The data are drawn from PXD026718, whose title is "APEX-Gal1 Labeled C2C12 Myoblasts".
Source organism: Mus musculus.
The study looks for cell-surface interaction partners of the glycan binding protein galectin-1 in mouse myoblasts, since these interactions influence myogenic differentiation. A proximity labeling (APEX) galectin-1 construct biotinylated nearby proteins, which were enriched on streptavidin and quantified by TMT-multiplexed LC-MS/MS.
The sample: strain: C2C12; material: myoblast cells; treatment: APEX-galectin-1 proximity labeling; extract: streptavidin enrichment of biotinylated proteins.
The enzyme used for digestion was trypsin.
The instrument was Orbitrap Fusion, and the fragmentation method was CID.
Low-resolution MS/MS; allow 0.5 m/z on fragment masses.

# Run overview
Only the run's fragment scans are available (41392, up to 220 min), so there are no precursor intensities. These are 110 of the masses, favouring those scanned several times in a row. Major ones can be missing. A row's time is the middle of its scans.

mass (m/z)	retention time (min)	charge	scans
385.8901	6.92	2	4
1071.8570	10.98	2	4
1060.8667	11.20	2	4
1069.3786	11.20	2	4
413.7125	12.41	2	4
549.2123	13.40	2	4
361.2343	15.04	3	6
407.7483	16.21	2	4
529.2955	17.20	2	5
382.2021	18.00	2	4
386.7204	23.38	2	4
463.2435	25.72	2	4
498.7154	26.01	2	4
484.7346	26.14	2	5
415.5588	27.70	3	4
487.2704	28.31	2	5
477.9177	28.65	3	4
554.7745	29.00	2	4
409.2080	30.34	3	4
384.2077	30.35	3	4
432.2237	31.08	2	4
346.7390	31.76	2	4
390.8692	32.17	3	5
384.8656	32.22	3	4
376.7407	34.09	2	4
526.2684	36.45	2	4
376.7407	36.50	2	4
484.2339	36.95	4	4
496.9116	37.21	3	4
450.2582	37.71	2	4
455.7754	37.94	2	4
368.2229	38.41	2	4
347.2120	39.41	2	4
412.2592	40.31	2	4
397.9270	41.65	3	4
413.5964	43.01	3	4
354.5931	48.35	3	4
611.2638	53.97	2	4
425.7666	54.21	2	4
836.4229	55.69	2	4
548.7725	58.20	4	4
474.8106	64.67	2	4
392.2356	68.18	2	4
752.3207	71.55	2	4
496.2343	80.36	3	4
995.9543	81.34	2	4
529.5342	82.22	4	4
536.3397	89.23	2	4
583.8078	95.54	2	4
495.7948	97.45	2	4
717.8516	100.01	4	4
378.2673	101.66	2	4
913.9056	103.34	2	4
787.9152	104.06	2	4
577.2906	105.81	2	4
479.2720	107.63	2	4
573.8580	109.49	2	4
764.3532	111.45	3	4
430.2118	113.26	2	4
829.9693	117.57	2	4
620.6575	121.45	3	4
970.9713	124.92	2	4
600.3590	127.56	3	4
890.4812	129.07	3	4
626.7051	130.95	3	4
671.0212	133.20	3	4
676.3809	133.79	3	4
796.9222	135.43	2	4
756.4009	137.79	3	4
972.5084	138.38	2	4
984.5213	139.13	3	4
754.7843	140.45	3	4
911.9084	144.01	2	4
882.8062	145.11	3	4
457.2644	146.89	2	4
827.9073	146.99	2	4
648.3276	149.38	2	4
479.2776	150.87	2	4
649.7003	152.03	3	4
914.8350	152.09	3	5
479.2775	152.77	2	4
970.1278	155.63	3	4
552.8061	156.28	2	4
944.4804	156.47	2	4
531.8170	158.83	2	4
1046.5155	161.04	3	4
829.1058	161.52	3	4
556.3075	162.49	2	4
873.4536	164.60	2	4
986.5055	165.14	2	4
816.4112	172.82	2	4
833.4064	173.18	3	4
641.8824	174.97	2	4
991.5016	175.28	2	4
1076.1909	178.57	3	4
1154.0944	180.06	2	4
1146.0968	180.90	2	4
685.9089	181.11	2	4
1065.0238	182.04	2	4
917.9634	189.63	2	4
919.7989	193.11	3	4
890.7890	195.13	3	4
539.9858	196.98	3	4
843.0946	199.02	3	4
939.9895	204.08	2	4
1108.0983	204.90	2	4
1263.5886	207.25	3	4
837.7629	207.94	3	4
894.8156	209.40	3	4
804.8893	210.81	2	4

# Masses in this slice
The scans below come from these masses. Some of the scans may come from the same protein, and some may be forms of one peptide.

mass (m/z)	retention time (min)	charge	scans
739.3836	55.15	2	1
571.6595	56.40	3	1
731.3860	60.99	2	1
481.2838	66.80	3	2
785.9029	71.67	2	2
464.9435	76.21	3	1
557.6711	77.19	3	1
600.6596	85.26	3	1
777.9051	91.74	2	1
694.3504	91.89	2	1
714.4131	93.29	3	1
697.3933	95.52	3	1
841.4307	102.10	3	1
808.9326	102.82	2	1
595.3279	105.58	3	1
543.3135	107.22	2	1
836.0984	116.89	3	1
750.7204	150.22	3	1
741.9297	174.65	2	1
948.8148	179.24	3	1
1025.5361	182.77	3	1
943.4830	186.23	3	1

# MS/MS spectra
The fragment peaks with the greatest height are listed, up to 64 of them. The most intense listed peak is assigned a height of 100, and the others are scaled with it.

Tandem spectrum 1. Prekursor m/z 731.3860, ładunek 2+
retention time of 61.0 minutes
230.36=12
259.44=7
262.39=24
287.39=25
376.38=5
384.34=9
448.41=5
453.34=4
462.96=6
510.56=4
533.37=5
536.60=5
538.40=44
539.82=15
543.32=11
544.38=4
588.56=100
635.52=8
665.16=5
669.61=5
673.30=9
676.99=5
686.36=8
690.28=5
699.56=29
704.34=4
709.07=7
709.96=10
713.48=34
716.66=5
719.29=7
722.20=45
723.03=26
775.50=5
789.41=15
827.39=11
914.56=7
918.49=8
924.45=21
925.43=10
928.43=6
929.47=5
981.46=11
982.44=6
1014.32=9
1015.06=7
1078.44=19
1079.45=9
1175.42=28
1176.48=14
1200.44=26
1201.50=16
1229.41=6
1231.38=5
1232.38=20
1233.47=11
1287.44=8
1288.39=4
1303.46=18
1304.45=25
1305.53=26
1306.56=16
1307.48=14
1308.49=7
Shortlist:
  [TMT6plex]-GPPGPPGPQGESR (prob. 99%)
From: Collagen alpha-1(XII) chain (Col12a1, Q60847)
Explained peaks:
448.41 → y4
673.30 → y6 +PQ
827.39 → y8 +PG
924.45 → y9 +P
462.96 → y9^2
981.46 → y10 +G
1078.44 → y11 +P
539.82 → y11^2
1175.42 → y12 +P
588.56 → y12^2
287.39 → b1 +[TMT6plex]-G
384.34 → b2 +P
538.40 → b4 +PG
635.52 → b5 +P
789.41 → b7 +PG
1014.32 → b9 +PQ
1200.44 → b11 +GE
1287.44 → b12 +S
453.34 → a3
704.34 → a6
722.20 → prec-H2O^2
925.43 → y9 M+1
982.44 → y10 M+1
1079.45 → y11 M+1
1176.48 → y12 M+1
1201.50 → b11 M+1
1288.39 → b12 M+1

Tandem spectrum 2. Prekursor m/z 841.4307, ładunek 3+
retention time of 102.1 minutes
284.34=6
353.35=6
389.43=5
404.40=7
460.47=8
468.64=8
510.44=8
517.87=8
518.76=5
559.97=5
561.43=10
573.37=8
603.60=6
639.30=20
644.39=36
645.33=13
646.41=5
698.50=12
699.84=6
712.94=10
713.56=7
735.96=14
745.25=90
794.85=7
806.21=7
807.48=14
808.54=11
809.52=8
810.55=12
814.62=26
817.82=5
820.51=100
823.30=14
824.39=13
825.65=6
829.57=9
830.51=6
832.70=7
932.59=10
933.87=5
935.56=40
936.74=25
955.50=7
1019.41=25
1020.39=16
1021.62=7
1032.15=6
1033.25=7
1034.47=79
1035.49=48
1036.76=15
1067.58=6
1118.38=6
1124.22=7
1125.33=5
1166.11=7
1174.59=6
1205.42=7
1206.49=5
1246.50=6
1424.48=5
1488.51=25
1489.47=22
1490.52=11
Shortlist:
  [TMT6plex]-LTEAYQVPDASVSSM[Oxidation]HTALTR (prob. 99%)
From: Acid sphingomyelinase-like phosphodiesterase 3b (Smpdl3b, P58242)
Explained peaks:
389.43 → y3 +LTR
460.47 → y4 +A
561.43 → y5 +T
698.50 → y6 +H
932.59 → y8 +SM[Oxidation]
1019.41 → y9 +S
510.44 → y9^2
559.97 → y10^2 +V
1205.42 → y11 +S
603.60 → y11^2
639.30 → y12^2 +A
1488.51 → y14 +PD
745.25 → y14^2
573.37 → b3 +[TMT6plex]-LTE
644.39 → b4 +A
807.48 → b5 +Y
935.56 → b6 +Q
1034.47 → b7 +V
1246.50 → b9 +PD
1032.15 → b17^2
1067.58 → b18^2 +A
1124.22 → b19^2 +L
1174.59 → b20^2 +T
735.96 → y14-H2O^2
645.33 → b4 M+1
936.74 → b6 M+1
1020.39 → y9 M+1
1035.49 → b7 M+1
1206.49 → y11 M+1
1489.47 → y14 M+1

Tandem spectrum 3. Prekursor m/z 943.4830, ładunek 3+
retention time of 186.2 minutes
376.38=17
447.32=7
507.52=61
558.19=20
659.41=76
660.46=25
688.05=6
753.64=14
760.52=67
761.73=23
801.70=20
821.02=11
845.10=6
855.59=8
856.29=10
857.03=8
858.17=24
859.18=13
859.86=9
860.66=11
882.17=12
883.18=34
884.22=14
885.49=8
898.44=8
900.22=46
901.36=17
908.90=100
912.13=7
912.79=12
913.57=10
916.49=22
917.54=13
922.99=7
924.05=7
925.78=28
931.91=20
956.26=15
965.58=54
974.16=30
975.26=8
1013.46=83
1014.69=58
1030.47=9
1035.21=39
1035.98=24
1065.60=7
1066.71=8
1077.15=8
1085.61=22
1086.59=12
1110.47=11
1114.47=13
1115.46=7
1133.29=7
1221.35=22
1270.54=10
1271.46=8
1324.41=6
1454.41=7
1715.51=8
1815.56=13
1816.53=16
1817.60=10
Shortlist:
  MFYDNTGAPINVMFLTPGVTPWK[TMT6plex] (prob. 99%)
From: Acid sphingomyelinase-like phosphodiesterase 3b (Smpdl3b, P58242)
Explained peaks:
376.38 → y1 +K[TMT6plex]
659.41 → y3 +PW
760.52 → y4 +T
916.49 → y6 +GV
1013.46 → y7 +P
507.52 → y7^2
1114.47 → y8 +T
558.19 → y8^2
688.05 → y10^2 +FL
753.64 → y11^2 +M
859.86 → y13^2 +NV
900.22 → b8
1110.47 → b10 +PI
1454.41 → b13 +NVM
801.70 → b14^2 +F
858.17 → b15^2 +L
908.90 → b16^2 +T
1035.21 → b19^2 +PGV
1085.61 → b20^2 +T
898.44 → y6-H2O
882.17 → b8-H2O
660.46 → y3 M+1
901.36 → b8 M+1
917.54 → y6 M+1
1115.46 → y8 M+1

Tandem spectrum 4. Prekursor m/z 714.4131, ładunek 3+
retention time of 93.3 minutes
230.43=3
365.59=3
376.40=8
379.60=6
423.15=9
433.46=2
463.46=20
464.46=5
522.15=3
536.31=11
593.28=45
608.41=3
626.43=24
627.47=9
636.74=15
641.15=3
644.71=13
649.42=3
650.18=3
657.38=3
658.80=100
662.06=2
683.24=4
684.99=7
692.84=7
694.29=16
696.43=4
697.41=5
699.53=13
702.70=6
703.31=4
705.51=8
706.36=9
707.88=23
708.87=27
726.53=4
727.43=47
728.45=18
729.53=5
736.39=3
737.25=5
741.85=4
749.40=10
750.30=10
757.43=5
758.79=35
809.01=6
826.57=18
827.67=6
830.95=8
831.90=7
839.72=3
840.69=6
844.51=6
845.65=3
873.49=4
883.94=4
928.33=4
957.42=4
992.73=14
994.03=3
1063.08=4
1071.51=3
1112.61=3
Shortlist:
  [TMT6plex]-K[TMT6plex]AVSPENMVTYSK[TMT6plex] (prob. 99%)
From: OX-2 membrane glycoprotein (Cd200, O54901)
Explained peaks:
376.40 → y1 +K[TMT6plex]
463.46 → y2 +S
626.43 → y3 +Y
727.43 → y4 +T
826.57 → y5 +V
1071.51 → y7 +NM
844.51 → b4
423.15 → b4^2
593.28 → b7^2 +PEN
658.80 → b8^2 +M
707.88 → b9^2 +V
758.79 → b10^2 +T
608.41 → y3-H2O
830.95 → b11-H2O^2
536.31 → y7^2 or b6^2
708.87 → prec-H2O^3
464.46 → y2 M+1
627.47 → y3 M+1
728.45 → y4 M+1
845.65 → b4 M+1

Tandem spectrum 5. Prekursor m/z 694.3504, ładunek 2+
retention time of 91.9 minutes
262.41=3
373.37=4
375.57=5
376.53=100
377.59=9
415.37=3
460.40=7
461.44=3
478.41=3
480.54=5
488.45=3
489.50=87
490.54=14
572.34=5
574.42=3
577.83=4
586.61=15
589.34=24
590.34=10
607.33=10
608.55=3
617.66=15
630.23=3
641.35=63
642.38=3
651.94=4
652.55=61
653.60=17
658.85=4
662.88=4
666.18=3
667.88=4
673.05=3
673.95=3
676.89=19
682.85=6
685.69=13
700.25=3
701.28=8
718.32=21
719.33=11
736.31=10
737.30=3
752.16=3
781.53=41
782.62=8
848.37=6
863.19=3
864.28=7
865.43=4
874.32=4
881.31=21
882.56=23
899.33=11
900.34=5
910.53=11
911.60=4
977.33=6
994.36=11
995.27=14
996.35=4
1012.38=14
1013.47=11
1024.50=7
Shortlist:
  ESFNEEYLK[TMT6plex] (prob. 99%)
From: Acid sphingomyelinase-like phosphodiesterase 3b (Smpdl3b, P58242)
Explained peaks:
376.53 → y1 +K[TMT6plex]
489.50 → y2 +L
652.55 → y3 +Y
781.53 → y4 +E
910.53 → y5 +E
1024.50 → y6 +N
586.61 → y7^2 +F
478.41 → b4
607.33 → b5 +E
736.31 → b6 +E
899.33 → b7 +Y
1012.38 → b8 +L
589.34 → b5-H2O
718.32 → b6-H2O
881.31 → b7-H2O
994.36 → b8-H2O
685.69 → prec-H2O^2
377.59 → y1 M+1
490.54 → y2 M+1
653.60 → y3 M+1
737.30 → b6 M+1
782.62 → y4 M+1
900.34 → b7 M+1
911.60 → y5 M+1
1013.47 → b8 M+1

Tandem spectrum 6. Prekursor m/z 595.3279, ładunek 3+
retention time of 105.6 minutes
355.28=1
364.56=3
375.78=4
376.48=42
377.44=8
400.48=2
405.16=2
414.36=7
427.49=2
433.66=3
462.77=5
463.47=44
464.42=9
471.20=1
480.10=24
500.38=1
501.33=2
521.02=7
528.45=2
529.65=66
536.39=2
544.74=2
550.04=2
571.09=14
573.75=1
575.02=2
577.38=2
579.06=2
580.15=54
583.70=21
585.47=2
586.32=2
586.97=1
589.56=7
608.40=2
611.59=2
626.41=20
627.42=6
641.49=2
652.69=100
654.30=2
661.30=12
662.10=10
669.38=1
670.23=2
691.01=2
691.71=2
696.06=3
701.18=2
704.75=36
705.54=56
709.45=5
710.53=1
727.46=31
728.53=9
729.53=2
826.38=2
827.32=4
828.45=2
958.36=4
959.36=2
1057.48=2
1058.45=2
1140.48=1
Against scan 4, this peptide measures about 357.26 Da lighter. The peaks in common include scan 4's y1, y2, y3, y4 and y5. Shifted by that mass, divided by the ion's charge: that scan's b8^2 to 480.10 (b7^2 here), b9^2 to 529.65 (b8^2 here), b10^2 to 580.15 (b9^2 here).
Shortlist:
  [TMT6plex]-AVSPENMVTYSK[TMT6plex] (prob. 99%)
From: OX-2 membrane glycoprotein (Cd200, O54901)
Explained peaks:
376.48 → y1 +K[TMT6plex]
463.47 → y2 +S
626.41 → y3 +Y
727.46 → y4 +T
826.38 → y5 +V
827.32 → b6
958.36 → b7 +M
480.10 → b7^2
1057.48 → b8 +V
529.65 → b8^2
580.15 → b9^2 +T
661.30 → b10^2 +Y
704.75 → b11^2 +S
608.40 → y3-H2O
709.45 → y4-H2O
571.09 → b9-H2O^2
652.69 → b10-H2O^2
696.06 → b11-H2O^2
589.56 → prec-H2O^3
377.44 → y1 M+1
464.42 → y2 M+1
627.42 → y3 M+1
710.53 → y4-H2O M+1
728.53 → y4 M+1
828.45 → b6 M+1
959.36 → b7 M+1
1058.45 → b8 M+1

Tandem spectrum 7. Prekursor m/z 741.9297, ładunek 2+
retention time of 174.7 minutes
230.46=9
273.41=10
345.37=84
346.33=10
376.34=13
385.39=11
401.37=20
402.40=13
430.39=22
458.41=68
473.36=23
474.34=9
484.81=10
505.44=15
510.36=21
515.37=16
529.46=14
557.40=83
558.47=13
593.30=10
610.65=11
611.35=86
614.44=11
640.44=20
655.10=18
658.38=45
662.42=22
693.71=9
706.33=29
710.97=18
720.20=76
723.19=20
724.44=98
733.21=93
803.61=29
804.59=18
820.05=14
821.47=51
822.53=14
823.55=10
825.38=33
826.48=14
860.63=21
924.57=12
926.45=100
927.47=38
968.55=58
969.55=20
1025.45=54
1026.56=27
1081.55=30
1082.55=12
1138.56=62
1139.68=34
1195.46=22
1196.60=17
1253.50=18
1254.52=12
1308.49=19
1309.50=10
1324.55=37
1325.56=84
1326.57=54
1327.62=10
Shortlist:
  [TMT6plex]-DLVTYFLNLR (prob. 99%)
From: Acid sphingomyelinase-like phosphodiesterase 3b (Smpdl3b, P58242)
Explained peaks:
515.37 → y4
662.42 → y5 +F
825.38 → y6 +Y
926.45 → y7 +T
1025.45 → y8 +V
1138.56 → y9 +L
345.37 → b1 +[TMT6plex]-D
458.41 → b2 +L
557.40 → b3 +V
658.38 → b4 +T
821.47 → b5 +Y
968.55 → b6 +F
1081.55 → b7 +L
1195.46 → b8 +N
640.44 → b4-H2O
430.39 → a2
529.46 → a3
733.21 → prec-H2O^2
558.47 → b3 M+1
822.53 → b5 M+1
826.48 → y6 M+1
927.47 → y7 M+1
969.55 → b6 M+1
1026.56 → y8 M+1
1082.55 → b7 M+1
1139.68 → y9 M+1
1196.60 → b8 M+1

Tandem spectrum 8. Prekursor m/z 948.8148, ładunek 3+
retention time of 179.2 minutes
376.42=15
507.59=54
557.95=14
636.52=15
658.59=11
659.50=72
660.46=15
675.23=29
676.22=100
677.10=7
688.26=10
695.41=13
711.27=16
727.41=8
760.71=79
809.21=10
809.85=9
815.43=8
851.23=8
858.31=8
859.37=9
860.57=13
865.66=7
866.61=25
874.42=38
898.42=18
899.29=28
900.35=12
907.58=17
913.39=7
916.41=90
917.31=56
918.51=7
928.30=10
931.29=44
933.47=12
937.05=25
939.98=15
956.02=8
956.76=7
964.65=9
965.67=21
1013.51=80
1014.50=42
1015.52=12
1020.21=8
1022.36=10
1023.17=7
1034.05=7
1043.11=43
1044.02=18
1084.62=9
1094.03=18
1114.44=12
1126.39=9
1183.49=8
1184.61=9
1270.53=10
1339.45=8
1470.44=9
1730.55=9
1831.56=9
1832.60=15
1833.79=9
Relative to scan 3, the neutral mass is about 16.00 Da heavier. The peaks in common include scan 3's y1, y3, y4, y8^2 and y10^2. Shifted by that mass, divided by the ion's charge: scan 3's b10 to 1126.39, b14^2 to 809.85, b19^2 to 1043.11.
Shortlist:
  M[Oxidation]FYDNTGAPINVMFLTPGVTPWK[TMT6plex] (prob. 55%)
  MFYDNTGAPINVM[Oxidation]FLTPGVTPWK[TMT6plex] (prob. 30%)
  MFYDNTGAP[Oxidation]INVMFLTPGVTPWK[TMT6plex] (prob. 10%)
Localization is not certain.
From: Acid sphingomyelinase-like phosphodiesterase 3b (Smpdl3b, P58242)
Explained peaks (best match):
376.42 → y1 +K[TMT6plex]
659.50 → y3 +PW
760.71 → y4 +T
557.95 → y8^2
688.26 → y10^2 +FL
1126.39 → b10
809.85 → b14^2
1043.11 → b19^2
851.23 → y13-H2O^2
1020.21 → y17-H2O^2
898.42 → b8-H2O
1034.05 → b19-H2O^2
1084.62 → b20-H2O^2
507.59 → y7^2 or b9^2
907.58 → b16-H2O^2 or y14-H2O^2
1013.51 → b9 or y7
660.46 → y3 M+1

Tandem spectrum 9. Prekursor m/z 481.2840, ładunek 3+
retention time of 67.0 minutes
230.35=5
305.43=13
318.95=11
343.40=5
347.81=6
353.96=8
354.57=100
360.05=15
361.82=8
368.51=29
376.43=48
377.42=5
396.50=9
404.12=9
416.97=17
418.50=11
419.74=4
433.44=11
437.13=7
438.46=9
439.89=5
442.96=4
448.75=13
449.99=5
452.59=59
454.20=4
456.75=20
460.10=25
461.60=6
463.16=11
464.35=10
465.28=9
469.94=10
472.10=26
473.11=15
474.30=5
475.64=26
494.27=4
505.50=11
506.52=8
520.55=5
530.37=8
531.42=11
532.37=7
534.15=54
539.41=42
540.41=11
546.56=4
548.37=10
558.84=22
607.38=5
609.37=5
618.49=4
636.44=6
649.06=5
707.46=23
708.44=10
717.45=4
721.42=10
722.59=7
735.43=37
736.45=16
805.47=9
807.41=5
Shortlist:
  THGVVIQPAYK[TMT6plex] (prob. 98%)
From: OX-2 membrane glycoprotein (Cd200, O54901)
Explained peaks:
376.43 → y1 +K[TMT6plex]
539.41 → y2 +Y
707.46 → y4 +PA
354.57 → y4^2
418.50 → y5^2 +Q
494.27 → b5
607.38 → b6 +I
735.43 → b7 +Q
368.51 → b7^2
416.97 → b8^2 +P
452.59 → b9^2 +A
534.15 → b10^2 +Y
717.45 → b7-H2O
475.64 → prec-H2O^3
377.42 → y1 M+1
540.41 → y2 M+1
708.44 → y4 M+1
736.45 → b7 M+1

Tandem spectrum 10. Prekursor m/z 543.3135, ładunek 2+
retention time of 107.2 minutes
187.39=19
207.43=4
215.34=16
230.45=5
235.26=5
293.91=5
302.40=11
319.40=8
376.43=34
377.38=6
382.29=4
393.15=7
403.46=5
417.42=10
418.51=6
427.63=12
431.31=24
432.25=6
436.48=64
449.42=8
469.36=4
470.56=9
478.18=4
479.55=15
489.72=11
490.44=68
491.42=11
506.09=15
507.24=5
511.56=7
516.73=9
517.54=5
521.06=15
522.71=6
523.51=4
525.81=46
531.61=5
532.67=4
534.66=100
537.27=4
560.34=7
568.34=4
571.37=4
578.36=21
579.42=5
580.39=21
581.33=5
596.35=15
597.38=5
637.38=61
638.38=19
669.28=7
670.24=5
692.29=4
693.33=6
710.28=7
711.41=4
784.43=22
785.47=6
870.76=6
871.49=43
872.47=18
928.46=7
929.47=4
Shortlist:
  TLSFFNK[TMT6plex] (prob. 98%)
From: Collagen alpha-1(XII) chain (Col12a1, Q60847)
Explained peaks:
376.43 → y1 +K[TMT6plex]
490.44 → y2 +N
637.38 → y3 +F
784.43 → y4 +F
871.49 → y5 +S
436.48 → y5^2
215.34 → b2 +TL
302.40 → b3 +S
449.42 → b4 +F
596.35 → b5 +F
710.28 → b6 +N
431.31 → b4-H2O
578.36 → b5-H2O
692.29 → b6-H2O
693.33 → b6-NH3
187.39 → a2
534.66 → prec-H2O^2
377.38 → y1 M+1
432.25 → b4-H2O M+1
491.42 → y2 M+1
579.42 → b5-H2O M+1
597.38 → b5 M+1
638.38 → y3 M+1
711.41 → b6 M+1
785.47 → y4 M+1
872.47 → y5 M+1

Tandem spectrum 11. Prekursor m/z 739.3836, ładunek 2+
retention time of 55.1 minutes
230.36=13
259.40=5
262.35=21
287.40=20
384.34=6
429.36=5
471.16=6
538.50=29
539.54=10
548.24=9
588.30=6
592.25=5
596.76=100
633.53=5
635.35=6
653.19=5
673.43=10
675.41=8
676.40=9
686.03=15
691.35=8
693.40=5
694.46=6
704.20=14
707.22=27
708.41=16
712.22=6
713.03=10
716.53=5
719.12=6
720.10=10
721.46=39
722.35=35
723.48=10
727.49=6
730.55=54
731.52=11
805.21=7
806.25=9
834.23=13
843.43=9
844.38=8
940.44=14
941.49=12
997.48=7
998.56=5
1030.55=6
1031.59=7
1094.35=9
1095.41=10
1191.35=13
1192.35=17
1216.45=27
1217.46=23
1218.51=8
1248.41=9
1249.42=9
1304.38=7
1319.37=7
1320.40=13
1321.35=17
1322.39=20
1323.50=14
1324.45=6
Against scan 1, the neutral mass is about 16.00 Da heavier. The peaks in common include scan 1's b1, b2, b4, b5 and y6. Moved by the same mass, divided by the ion's charge: that scan's b9 to 1030.55, y8 to 843.43, y9 to 940.44, y9^2 to 471.16, y10 to 997.48.
Shortlist:
  [TMT6plex]-GPPGPP[Oxidation]GPQGESR (prob. 75%)
  another sequence or form (prob. 25%)
From: Collagen alpha-1(XII) chain (Col12a1, Q60847), if the peptide is right
Explained peaks:
262.35 → y2 +SR
673.43 → y6
843.43 → y8 +P[Oxidation]G
940.44 → y9 +P
471.16 → y9^2
997.48 → y10 +G
548.24 → y11^2 +P
596.76 → y12^2 +P
287.40 → b1 +[TMT6plex]-G
384.34 → b2 +P
538.50 → b4 +PG
635.35 → b5 +P
1030.55 → b9
259.40 → a1
539.54 → b4 M+1
998.56 → y10 M+1

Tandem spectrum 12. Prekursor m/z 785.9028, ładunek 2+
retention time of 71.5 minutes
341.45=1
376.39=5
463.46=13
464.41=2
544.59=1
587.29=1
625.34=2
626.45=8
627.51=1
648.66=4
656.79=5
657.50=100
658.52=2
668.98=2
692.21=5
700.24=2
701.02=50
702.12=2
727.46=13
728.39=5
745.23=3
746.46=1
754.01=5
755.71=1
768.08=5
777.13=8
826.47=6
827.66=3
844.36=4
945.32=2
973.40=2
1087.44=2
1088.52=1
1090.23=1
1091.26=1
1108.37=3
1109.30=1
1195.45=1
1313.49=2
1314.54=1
Compared with scan 6, the neutral mass is about 213.17 Da lighter. Recurring here: scan 6's y1, y2, y3, y4 and y5. Shifted by that mass: that scan's b7 to 745.23, b8 to 844.36.
Shortlist:
  AVSPENM[Oxidation]VTYSK[TMT6plex] (prob. 99%)
From: OX-2 membrane glycoprotein (Cd200, O54901)
Explained peaks:
376.39 → y1 +K[TMT6plex]
463.46 → y2 +S
626.45 → y3 +Y
727.46 → y4 +T
826.47 → y5 +V
973.40 → y6 +M[Oxidation]
1087.44 → y7 +N
657.50 → y9^2 +PE
701.02 → y10^2 +S
745.23 → b7
844.36 → b8 +V
1108.37 → b10 +TY
1195.45 → b11 +S
464.41 → y2 M+1
627.51 → y3 M+1
728.39 → y4 M+1
827.66 → y5 M+1
1088.52 → y7 M+1
1109.30 → b10 M+1

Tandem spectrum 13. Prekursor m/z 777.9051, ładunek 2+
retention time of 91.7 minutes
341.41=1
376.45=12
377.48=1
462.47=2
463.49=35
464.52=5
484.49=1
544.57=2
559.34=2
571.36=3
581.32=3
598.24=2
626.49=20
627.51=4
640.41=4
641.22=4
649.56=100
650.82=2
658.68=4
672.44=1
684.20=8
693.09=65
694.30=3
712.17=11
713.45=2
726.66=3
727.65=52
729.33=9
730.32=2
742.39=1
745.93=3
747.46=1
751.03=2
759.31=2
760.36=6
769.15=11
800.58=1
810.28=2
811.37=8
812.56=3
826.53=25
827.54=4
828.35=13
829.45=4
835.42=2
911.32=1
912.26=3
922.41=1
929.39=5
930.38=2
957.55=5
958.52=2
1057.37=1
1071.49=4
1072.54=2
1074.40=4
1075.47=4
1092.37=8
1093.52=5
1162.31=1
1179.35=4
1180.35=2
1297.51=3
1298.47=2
Against scan 6, this peptide measures about 229.17 Da lighter. Recurring here: scan 6's y1, y2, y3, y4 and y5. Moved by the same mass: that scan's b7 to 729.33, b8 to 828.35.
Shortlist:
  AVSPENMVTYSK[TMT6plex] (prob. 99%)
From: OX-2 membrane glycoprotein (Cd200, O54901)
Explained peaks:
376.45 → y1 +K[TMT6plex]
463.49 → y2 +S
626.49 → y3 +Y
727.65 → y4 +T
826.53 → y5 +V
957.55 → y6 +M
1071.49 → y7 +N
649.56 → y9^2 +PE
693.09 → y10^2 +S
729.33 → b7
828.35 → b8 +V
929.39 → b9 +T
1092.37 → b10 +Y
581.32 → b6-NH3
712.17 → b7-NH3
810.28 → b8-H2O
811.37 → b8-NH3
1074.40 → b10-H2O
1075.47 → b10-NH3
769.15 → prec-H2O^2
377.48 → y1 M+1
464.52 → y2 M+1
627.51 → y3 M+1
730.32 → b7 M+1
812.56 → b8-NH3 M+1
827.54 → y5 M+1
829.45 → b8 M+1
930.38 → b9 M+1
958.52 → y6 M+1
1072.54 → y7 M+1
1093.52 → b10 M+1

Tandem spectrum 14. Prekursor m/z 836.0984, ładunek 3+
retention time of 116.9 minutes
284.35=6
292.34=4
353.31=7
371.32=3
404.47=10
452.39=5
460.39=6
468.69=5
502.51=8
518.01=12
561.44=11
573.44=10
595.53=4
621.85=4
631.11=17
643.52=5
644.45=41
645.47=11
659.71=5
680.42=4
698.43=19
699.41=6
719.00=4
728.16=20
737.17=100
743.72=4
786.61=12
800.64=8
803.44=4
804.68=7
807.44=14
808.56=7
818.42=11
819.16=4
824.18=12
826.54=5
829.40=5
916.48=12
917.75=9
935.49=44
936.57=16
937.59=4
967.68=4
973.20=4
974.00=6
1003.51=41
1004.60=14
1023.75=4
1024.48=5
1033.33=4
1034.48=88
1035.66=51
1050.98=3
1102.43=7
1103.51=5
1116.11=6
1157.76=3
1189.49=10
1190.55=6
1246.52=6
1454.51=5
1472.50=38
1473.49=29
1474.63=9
Against scan 2, the neutral mass is about 16.00 Da lighter. Recurring here: that scan's b4, b5, b6, b7, b9, y4, y5 and y6. Moved by the same mass, divided by the ion's charge: scan 2's b19^2 to 1116.11, y8 to 916.48, y9 to 1003.51, y9^2 to 502.51, y11 to 1189.49.
Shortlist:
  [TMT6plex]-LTEAYQVPDASVSSMHTALTR (prob. 99%)
From: Acid sphingomyelinase-like phosphodiesterase 3b (Smpdl3b, P58242)
Explained peaks:
460.39 → y4
561.44 → y5 +T
698.43 → y6 +H
829.40 → y7 +M
916.48 → y8 +S
1003.51 → y9 +S
502.51 → y9^2
1102.43 → y10 +V
1189.49 → y11 +S
595.53 → y11^2
631.11 → y12^2 +A
1472.50 → y14 +PD
737.17 → y14^2
786.61 → y15^2 +V
967.68 → y18^2 +AYQ
573.44 → b3 +[TMT6plex]-LTE
644.45 → b4 +A
807.44 → b5 +Y
404.47 → b5^2
935.49 → b6 +Q
1034.48 → b7 +V
518.01 → b7^2
1246.52 → b9 +PD
1116.11 → b19^2
371.32 → y3-H2O
680.42 → y6-H2O
1157.76 → b20-H2O^2
645.47 → b4 M+1
699.41 → y6 M+1
808.56 → b5 M+1
936.57 → b6 M+1
1004.60 → y9 M+1
1035.66 → b7 M+1
1103.51 → y10 M+1
1190.55 → y11 M+1
1473.49 → y14 M+1

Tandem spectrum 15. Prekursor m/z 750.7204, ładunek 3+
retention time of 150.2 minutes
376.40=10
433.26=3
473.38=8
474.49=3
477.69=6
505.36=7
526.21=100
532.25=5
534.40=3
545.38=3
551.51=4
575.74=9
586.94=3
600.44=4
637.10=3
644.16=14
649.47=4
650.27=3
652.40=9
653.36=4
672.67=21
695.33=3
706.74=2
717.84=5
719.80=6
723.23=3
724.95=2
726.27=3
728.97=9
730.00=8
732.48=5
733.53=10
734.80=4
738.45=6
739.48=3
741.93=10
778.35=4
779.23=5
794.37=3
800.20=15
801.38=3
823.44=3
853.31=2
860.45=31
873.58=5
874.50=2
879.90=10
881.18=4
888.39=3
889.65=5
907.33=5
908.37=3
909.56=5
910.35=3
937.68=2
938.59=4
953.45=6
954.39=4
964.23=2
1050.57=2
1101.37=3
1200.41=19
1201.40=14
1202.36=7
Shortlist:
  DGEMVYVIGHVPPGFFEK[TMT6plex] (prob. 99%)
From: Acid sphingomyelinase-like phosphodiesterase 3b (Smpdl3b, P58242)
Explained peaks:
376.40 → y1 +K[TMT6plex]
505.36 → y2 +E
652.40 → y3 +F
953.45 → y6 +PGF
1050.57 → y7 +P
526.21 → y7^2
575.74 → y8^2 +V
644.16 → y9^2 +H
672.67 → y10^2 +G
728.97 → y11^2 +I
860.45 → y13^2 +YV
909.56 → y14^2 +V
433.26 → b4
532.25 → b5 +V
695.33 → b6 +Y
794.37 → b7 +V
907.33 → b8 +I
1200.41 → b11 +GHV
649.47 → b12^2 +P
800.20 → b15^2 +PGF
873.58 → b16^2 +F
653.36 → y3 M+1
908.37 → b8 M+1
954.39 → y6 M+1
1201.40 → b11 M+1

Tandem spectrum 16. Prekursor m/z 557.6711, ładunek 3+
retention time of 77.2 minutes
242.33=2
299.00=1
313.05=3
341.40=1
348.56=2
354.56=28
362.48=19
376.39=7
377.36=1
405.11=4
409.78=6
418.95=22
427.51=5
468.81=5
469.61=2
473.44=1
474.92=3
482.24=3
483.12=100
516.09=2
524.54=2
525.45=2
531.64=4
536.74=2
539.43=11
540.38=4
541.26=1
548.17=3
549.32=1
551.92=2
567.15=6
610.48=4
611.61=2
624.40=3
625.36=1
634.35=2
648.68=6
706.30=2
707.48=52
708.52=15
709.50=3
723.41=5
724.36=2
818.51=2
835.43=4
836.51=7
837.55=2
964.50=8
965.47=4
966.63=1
Relative to scan 9, this peptide measures about 229.16 Da heavier. Shared peaks include that scan's y1, y2, y4 and y4^2. Shifted by that mass, divided by the ion's charge: that scan's b5 to 723.41, b6 to 836.51, b7 to 964.50, b7^2 to 483.12, b8^2 to 531.64.
Shortlist:
  [TMT6plex]-THGVVIQPAYK[TMT6plex] (prob. 99%)
From: OX-2 membrane glycoprotein (Cd200, O54901)
Explained peaks:
376.39 → y1 +K[TMT6plex]
539.43 → y2 +Y
610.48 → y3 +A
707.48 → y4 +P
354.56 → y4^2
835.43 → y5 +Q
474.92 → y6^2 +I
624.40 → b4
723.41 → b5 +V
362.48 → b5^2
836.51 → b6 +I
418.95 → b6^2
964.50 → b7 +Q
483.12 → b7^2
531.64 → b8^2 +P
567.15 → b9^2 +A
648.68 → b10^2 +Y
551.92 → prec-H2O^3
377.36 → y1 M+1
540.38 → y2 M+1
611.61 → y3 M+1
625.36 → b4 M+1
708.52 → y4 M+1
724.36 → b5 M+1
837.55 → b6 M+1
965.47 → b7 M+1

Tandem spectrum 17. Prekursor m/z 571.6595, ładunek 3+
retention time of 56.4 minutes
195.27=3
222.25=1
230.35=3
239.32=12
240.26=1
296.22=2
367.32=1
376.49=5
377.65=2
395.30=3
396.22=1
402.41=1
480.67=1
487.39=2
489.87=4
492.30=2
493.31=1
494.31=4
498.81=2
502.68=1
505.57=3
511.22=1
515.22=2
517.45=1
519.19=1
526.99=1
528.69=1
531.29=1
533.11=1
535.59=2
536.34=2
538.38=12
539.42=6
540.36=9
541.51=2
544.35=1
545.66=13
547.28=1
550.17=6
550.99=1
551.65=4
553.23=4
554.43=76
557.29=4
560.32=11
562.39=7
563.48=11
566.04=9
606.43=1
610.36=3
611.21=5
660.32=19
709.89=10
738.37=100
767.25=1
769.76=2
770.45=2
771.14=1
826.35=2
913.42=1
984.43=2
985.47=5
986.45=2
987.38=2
Shortlist:
  THGVVIQPAYK[TMT6plex]DR (prob. 95%)
From: OX-2 membrane glycoprotein (Cd200, O54901)
Explained peaks:
489.87 → y6^2
610.36 → y8^2 +IQ
660.32 → y9^2 +V
709.89 → y10^2 +V
738.37 → y11^2 +G
538.38 → y12^3 +H
239.32 → b2 +TH
395.30 → b4 +GV
494.31 → b5 +V
566.04 → prec-H2O^3

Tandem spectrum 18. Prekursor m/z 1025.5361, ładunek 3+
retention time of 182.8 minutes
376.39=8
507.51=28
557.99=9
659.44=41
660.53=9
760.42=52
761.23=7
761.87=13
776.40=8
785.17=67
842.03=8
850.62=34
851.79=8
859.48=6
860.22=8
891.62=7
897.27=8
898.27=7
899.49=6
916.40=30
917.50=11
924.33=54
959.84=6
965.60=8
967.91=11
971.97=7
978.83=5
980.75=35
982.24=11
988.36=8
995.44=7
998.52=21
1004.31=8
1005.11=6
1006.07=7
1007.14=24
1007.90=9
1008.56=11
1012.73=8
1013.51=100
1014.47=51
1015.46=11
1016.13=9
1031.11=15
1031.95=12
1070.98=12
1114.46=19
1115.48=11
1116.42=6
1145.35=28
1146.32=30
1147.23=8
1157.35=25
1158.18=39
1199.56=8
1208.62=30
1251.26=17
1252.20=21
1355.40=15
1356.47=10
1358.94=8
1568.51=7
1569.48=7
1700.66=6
Shortlist:
  [TMT6plex]-M[Oxidation]FYDNTGAPIN[Deamidated]VMFLTPGVTPWK[TMT6plex] (prob. 35%)
  [TMT6plex]-M[Oxidation]FYDNTGAPINVMFLTPGVTPWK[TMT6plex] with an M+1 precursor (prob. 35%)
  [TMT6plex]-M[Oxidation]FYDN[Deamidated]TGAPINVMFLTPGVTPWK[TMT6plex] (prob. 15%)
Deamidation and a 13C precursor both add about 1 Da.
From: Acid sphingomyelinase-like phosphodiesterase 3b (Smpdl3b, P58242)
Explained peaks (best match):
376.39 → y1 +K[TMT6plex]
659.44 → y3 +PW
760.42 → y4 +T
859.48 → y5 +V
1013.51 → y7 +PG
507.51 → y7^2
1114.46 → y8 +T
557.99 → y8^2
860.22 → y13^2
965.60 → y15^2 +PI
1145.35 → b8
1355.40 → b10 +PI
785.17 → b12^2 +N[Deamidated]V
1700.66 → b13 +M
850.62 → b13^2
924.33 → b14^2 +F
980.75 → b15^2 +L
1158.18 → b19^2
1208.62 → b20^2 +T
995.44 → y7-H2O
776.40 → b12-H2O^2
842.03 → b13-H2O^2
971.97 → b15-H2O^2
1199.56 → b20-H2O^2
916.40 → y6 or b5
1070.98 → b17-H2O^2 or y18-H2O^2
660.53 → y3 M+1
761.23 → y4 M+1
1014.47 → y7 M+1
1115.48 → y8 M+1
1356.47 → b10 M+1

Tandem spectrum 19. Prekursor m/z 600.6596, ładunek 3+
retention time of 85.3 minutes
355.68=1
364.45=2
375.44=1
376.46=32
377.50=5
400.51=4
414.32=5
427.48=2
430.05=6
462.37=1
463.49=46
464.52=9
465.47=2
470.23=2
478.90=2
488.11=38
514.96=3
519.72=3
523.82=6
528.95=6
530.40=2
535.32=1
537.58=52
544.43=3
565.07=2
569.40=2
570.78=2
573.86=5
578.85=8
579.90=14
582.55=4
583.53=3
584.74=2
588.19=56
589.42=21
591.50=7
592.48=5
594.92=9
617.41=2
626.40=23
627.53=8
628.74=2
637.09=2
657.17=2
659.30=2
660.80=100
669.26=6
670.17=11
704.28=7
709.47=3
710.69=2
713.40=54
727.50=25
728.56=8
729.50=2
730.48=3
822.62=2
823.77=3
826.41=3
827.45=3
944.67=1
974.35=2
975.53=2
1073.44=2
Against scan 12, this peptide measures about 229.17 Da heavier. The peaks in common include that scan's y1, y2, y3, y4 and y5.
Shortlist:
  [TMT6plex]-AVSPENM[Oxidation]VTYSK[TMT6plex] (prob. 99%)
From: OX-2 membrane glycoprotein (Cd200, O54901)
Explained peaks:
376.46 → y1 +K[TMT6plex]
463.49 → y2 +S
626.40 → y3 +Y
727.50 → y4 +T
826.41 → y5 +V
544.43 → y7^2 +NM[Oxidation]
400.51 → b2 +[TMT6plex]-AV
488.11 → b7^2
537.58 → b8^2 +V
588.19 → b9^2 +T
709.47 → y4-H2O
578.85 → b9-H2O^2
594.92 → prec-H2O^3
377.50 → y1 M+1
464.52 → y2 M+1
627.53 → y3 M+1
728.56 → y4 M+1

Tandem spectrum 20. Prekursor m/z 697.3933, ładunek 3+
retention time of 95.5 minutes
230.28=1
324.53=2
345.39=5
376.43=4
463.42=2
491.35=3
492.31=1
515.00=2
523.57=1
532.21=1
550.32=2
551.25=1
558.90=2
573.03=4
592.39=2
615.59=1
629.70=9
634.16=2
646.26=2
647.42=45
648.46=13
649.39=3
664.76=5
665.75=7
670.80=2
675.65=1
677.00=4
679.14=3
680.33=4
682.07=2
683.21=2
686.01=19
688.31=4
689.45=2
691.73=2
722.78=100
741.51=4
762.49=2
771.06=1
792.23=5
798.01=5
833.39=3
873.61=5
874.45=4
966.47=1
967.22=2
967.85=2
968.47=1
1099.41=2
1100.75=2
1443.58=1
Shortlist:
  [TMT6plex]-DYRPQVGVIADPSSK[TMT6plex] (prob. 99%)
From: Collagen alpha-1(XII) chain (Col12a1, Q60847)
Explained peaks:
376.43 → y1 +K[TMT6plex]
463.42 → y2 +S
550.32 → y3 +S
647.42 → y4 +P
762.49 → y5 +D
833.39 → y6 +A
665.75 → y11^2
792.23 → y13^2 +RP
873.61 → y14^2 +Y
345.39 → b1 +[TMT6plex]-D
573.03 → b8^2
629.70 → b9^2 +I
722.78 → b11^2 +AD
691.73 → prec-H2O^3
648.46 → y4 M+1

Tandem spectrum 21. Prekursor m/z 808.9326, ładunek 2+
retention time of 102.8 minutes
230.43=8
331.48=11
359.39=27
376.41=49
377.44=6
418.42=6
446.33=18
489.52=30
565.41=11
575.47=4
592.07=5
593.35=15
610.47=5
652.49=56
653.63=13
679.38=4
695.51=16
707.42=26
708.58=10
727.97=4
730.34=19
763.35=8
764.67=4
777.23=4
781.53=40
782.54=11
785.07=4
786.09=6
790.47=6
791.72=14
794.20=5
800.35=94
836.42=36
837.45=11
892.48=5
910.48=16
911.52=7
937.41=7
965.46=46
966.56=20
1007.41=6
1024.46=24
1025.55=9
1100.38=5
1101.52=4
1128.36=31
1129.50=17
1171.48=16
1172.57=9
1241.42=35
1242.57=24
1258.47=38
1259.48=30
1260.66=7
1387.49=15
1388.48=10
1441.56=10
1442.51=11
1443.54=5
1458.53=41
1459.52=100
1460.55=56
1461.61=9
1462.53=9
Against scan 5, this peptide measures about 229.16 Da heavier. The peaks in common include scan 5's y1, y2, y3, y4, y5 and y6. Shifted by that mass: scan 5's b4 to 707.42, b5 to 836.42, b6 to 965.46, b7 to 1128.36, b8 to 1241.42.
Shortlist:
  [TMT6plex]-ESFNEEYLK[TMT6plex] (prob. 99%)
From: Acid sphingomyelinase-like phosphodiesterase 3b (Smpdl3b, P58242)
Explained peaks:
376.41 → y1 +K[TMT6plex]
489.52 → y2 +L
652.49 → y3 +Y
781.53 → y4 +E
910.48 → y5 +E
1024.46 → y6 +N
1171.48 → y7 +F
1258.47 → y8 +S
446.33 → b2 +[TMT6plex]-ES
593.35 → b3 +F
707.42 → b4 +N
836.42 → b5 +E
965.46 → b6 +E
1128.36 → b7 +Y
1241.42 → b8 +L
892.48 → y5-H2O
1007.41 → y6-NH3
575.47 → b3-H2O
418.42 → a2
565.41 → a3
679.38 → a4
937.41 → a6
1100.38 → a7
359.39 → b1 or y1-NH3
800.35 → prec-H2O^2
377.44 → y1 M+1
653.63 → y3 M+1
708.58 → b4 M+1
782.54 → y4 M+1
837.45 → b5 M+1
911.52 → y5 M+1
966.56 → b6 M+1
1025.55 → y6 M+1
1129.50 → b7 M+1
1172.57 → y7 M+1
1242.57 → b8 M+1
1259.48 → y8 M+1

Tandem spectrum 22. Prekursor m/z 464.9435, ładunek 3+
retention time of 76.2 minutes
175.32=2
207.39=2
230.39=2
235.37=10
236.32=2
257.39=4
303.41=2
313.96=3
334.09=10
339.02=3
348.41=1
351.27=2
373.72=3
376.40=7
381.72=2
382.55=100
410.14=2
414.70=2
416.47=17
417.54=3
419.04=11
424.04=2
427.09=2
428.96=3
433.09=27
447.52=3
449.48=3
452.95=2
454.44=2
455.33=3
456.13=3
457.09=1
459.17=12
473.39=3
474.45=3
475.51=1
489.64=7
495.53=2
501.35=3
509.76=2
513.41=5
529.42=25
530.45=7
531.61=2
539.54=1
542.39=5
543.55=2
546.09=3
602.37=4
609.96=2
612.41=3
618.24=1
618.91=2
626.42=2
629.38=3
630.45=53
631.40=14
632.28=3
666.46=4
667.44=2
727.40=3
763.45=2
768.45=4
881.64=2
Shortlist:
  [TMT6plex]-IASEPHILQR (prob. 99%)
From: Acid sphingomyelinase-like phosphodiesterase 3b (Smpdl3b, P58242)
Explained peaks:
303.41 → y2 +QR
416.47 → y3 +L
529.42 → y4 +I
666.46 → y5 +H
334.09 → y5^2
382.55 → y6^2 +P
501.35 → b3 +[TMT6plex]-IAS
630.45 → b4 +E
727.40 → b5 +P
433.09 → b6^2 +H
546.09 → b8^2 +IL
609.96 → b9^2 +Q
612.41 → b4-H2O
473.39 → a3
459.17 → prec-H2O^3
417.54 → y3 M+1
530.45 → y4 M+1
631.40 → b4 M+1
667.44 → y5 M+1

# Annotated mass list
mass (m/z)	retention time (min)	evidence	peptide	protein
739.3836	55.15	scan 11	[TMT6plex]-GPPGPP[Oxidation]GPQGESR (uncertain)	Col12a1, if the peptide is right
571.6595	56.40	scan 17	THGVVIQPAYK[TMT6plex]DR	Cd200
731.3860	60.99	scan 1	[TMT6plex]-GPPGPPGPQGESR	Col12a1
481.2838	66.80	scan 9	THGVVIQPAYK[TMT6plex]	Cd200
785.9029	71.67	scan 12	AVSPENM[Oxidation]VTYSK[TMT6plex]	Cd200
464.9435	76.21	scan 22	[TMT6plex]-IASEPHILQR	Smpdl3b
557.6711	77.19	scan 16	[TMT6plex]-THGVVIQPAYK[TMT6plex]	Cd200
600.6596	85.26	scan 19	[TMT6plex]-AVSPENM[Oxidation]VTYSK[TMT6plex]	Cd200
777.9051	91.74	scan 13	AVSPENMVTYSK[TMT6plex]	Cd200
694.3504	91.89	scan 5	ESFNEEYLK[TMT6plex]	Smpdl3b
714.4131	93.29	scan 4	[TMT6plex]-K[TMT6plex]AVSPENMVTYSK[TMT6plex]	Cd200
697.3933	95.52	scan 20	[TMT6plex]-DYRPQVGVIADPSSK[TMT6plex]	Col12a1
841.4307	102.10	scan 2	[TMT6plex]-LTEAYQVPDASVSSM[Oxidation]HTALTR	Smpdl3b
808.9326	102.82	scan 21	[TMT6plex]-ESFNEEYLK[TMT6plex]	Smpdl3b
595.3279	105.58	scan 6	[TMT6plex]-AVSPENMVTYSK[TMT6plex]	Cd200
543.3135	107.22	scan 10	TLSFFNK[TMT6plex]	Col12a1
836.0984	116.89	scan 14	[TMT6plex]-LTEAYQVPDASVSSMHTALTR	Smpdl3b
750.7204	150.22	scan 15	DGEMVYVIGHVPPGFFEK[TMT6plex]	Smpdl3b
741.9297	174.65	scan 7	[TMT6plex]-DLVTYFLNLR	Smpdl3b
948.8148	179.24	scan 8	M[Oxidation]FYDNTGAPINVMFLTPGVTPWK[TMT6plex] (site uncertain)	Smpdl3b
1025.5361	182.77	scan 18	[TMT6plex]-M[Oxidation]FYDNTGAPIN[Deamidated]VMFLTPGVTPWK[TMT6plex] (uncertain)	Smpdl3b
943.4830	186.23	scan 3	MFYDNTGAPINVMFLTPGVTPWK[TMT6plex]	Smpdl3b

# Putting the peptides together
- Scans 1, 10 and 20: 3 peptides of Collagen alpha-1(XII) chain (Col12a1, Q60847). These scans cover residues 2605-2626 and 3000-3012 of its 3120 residues. Scan 11 may belong here too.
- Scans 2, 3, 5, 7, 8, 14, 15, 18, 21 and 22: 6 peptides of Acid sphingomyelinase-like phosphodiesterase 3b (Smpdl3b, P58242). These scans cover residues 227-244, 253-261, 285-307, 336-345 and 361-391 of its 456 residues.
- Scans 4, 6, 9, 12, 13, 16, 17 and 19: 4 peptides of OX-2 membrane glycoprotein (Cd200, O54901). These scans cover residues 68-93 of its 278 residues.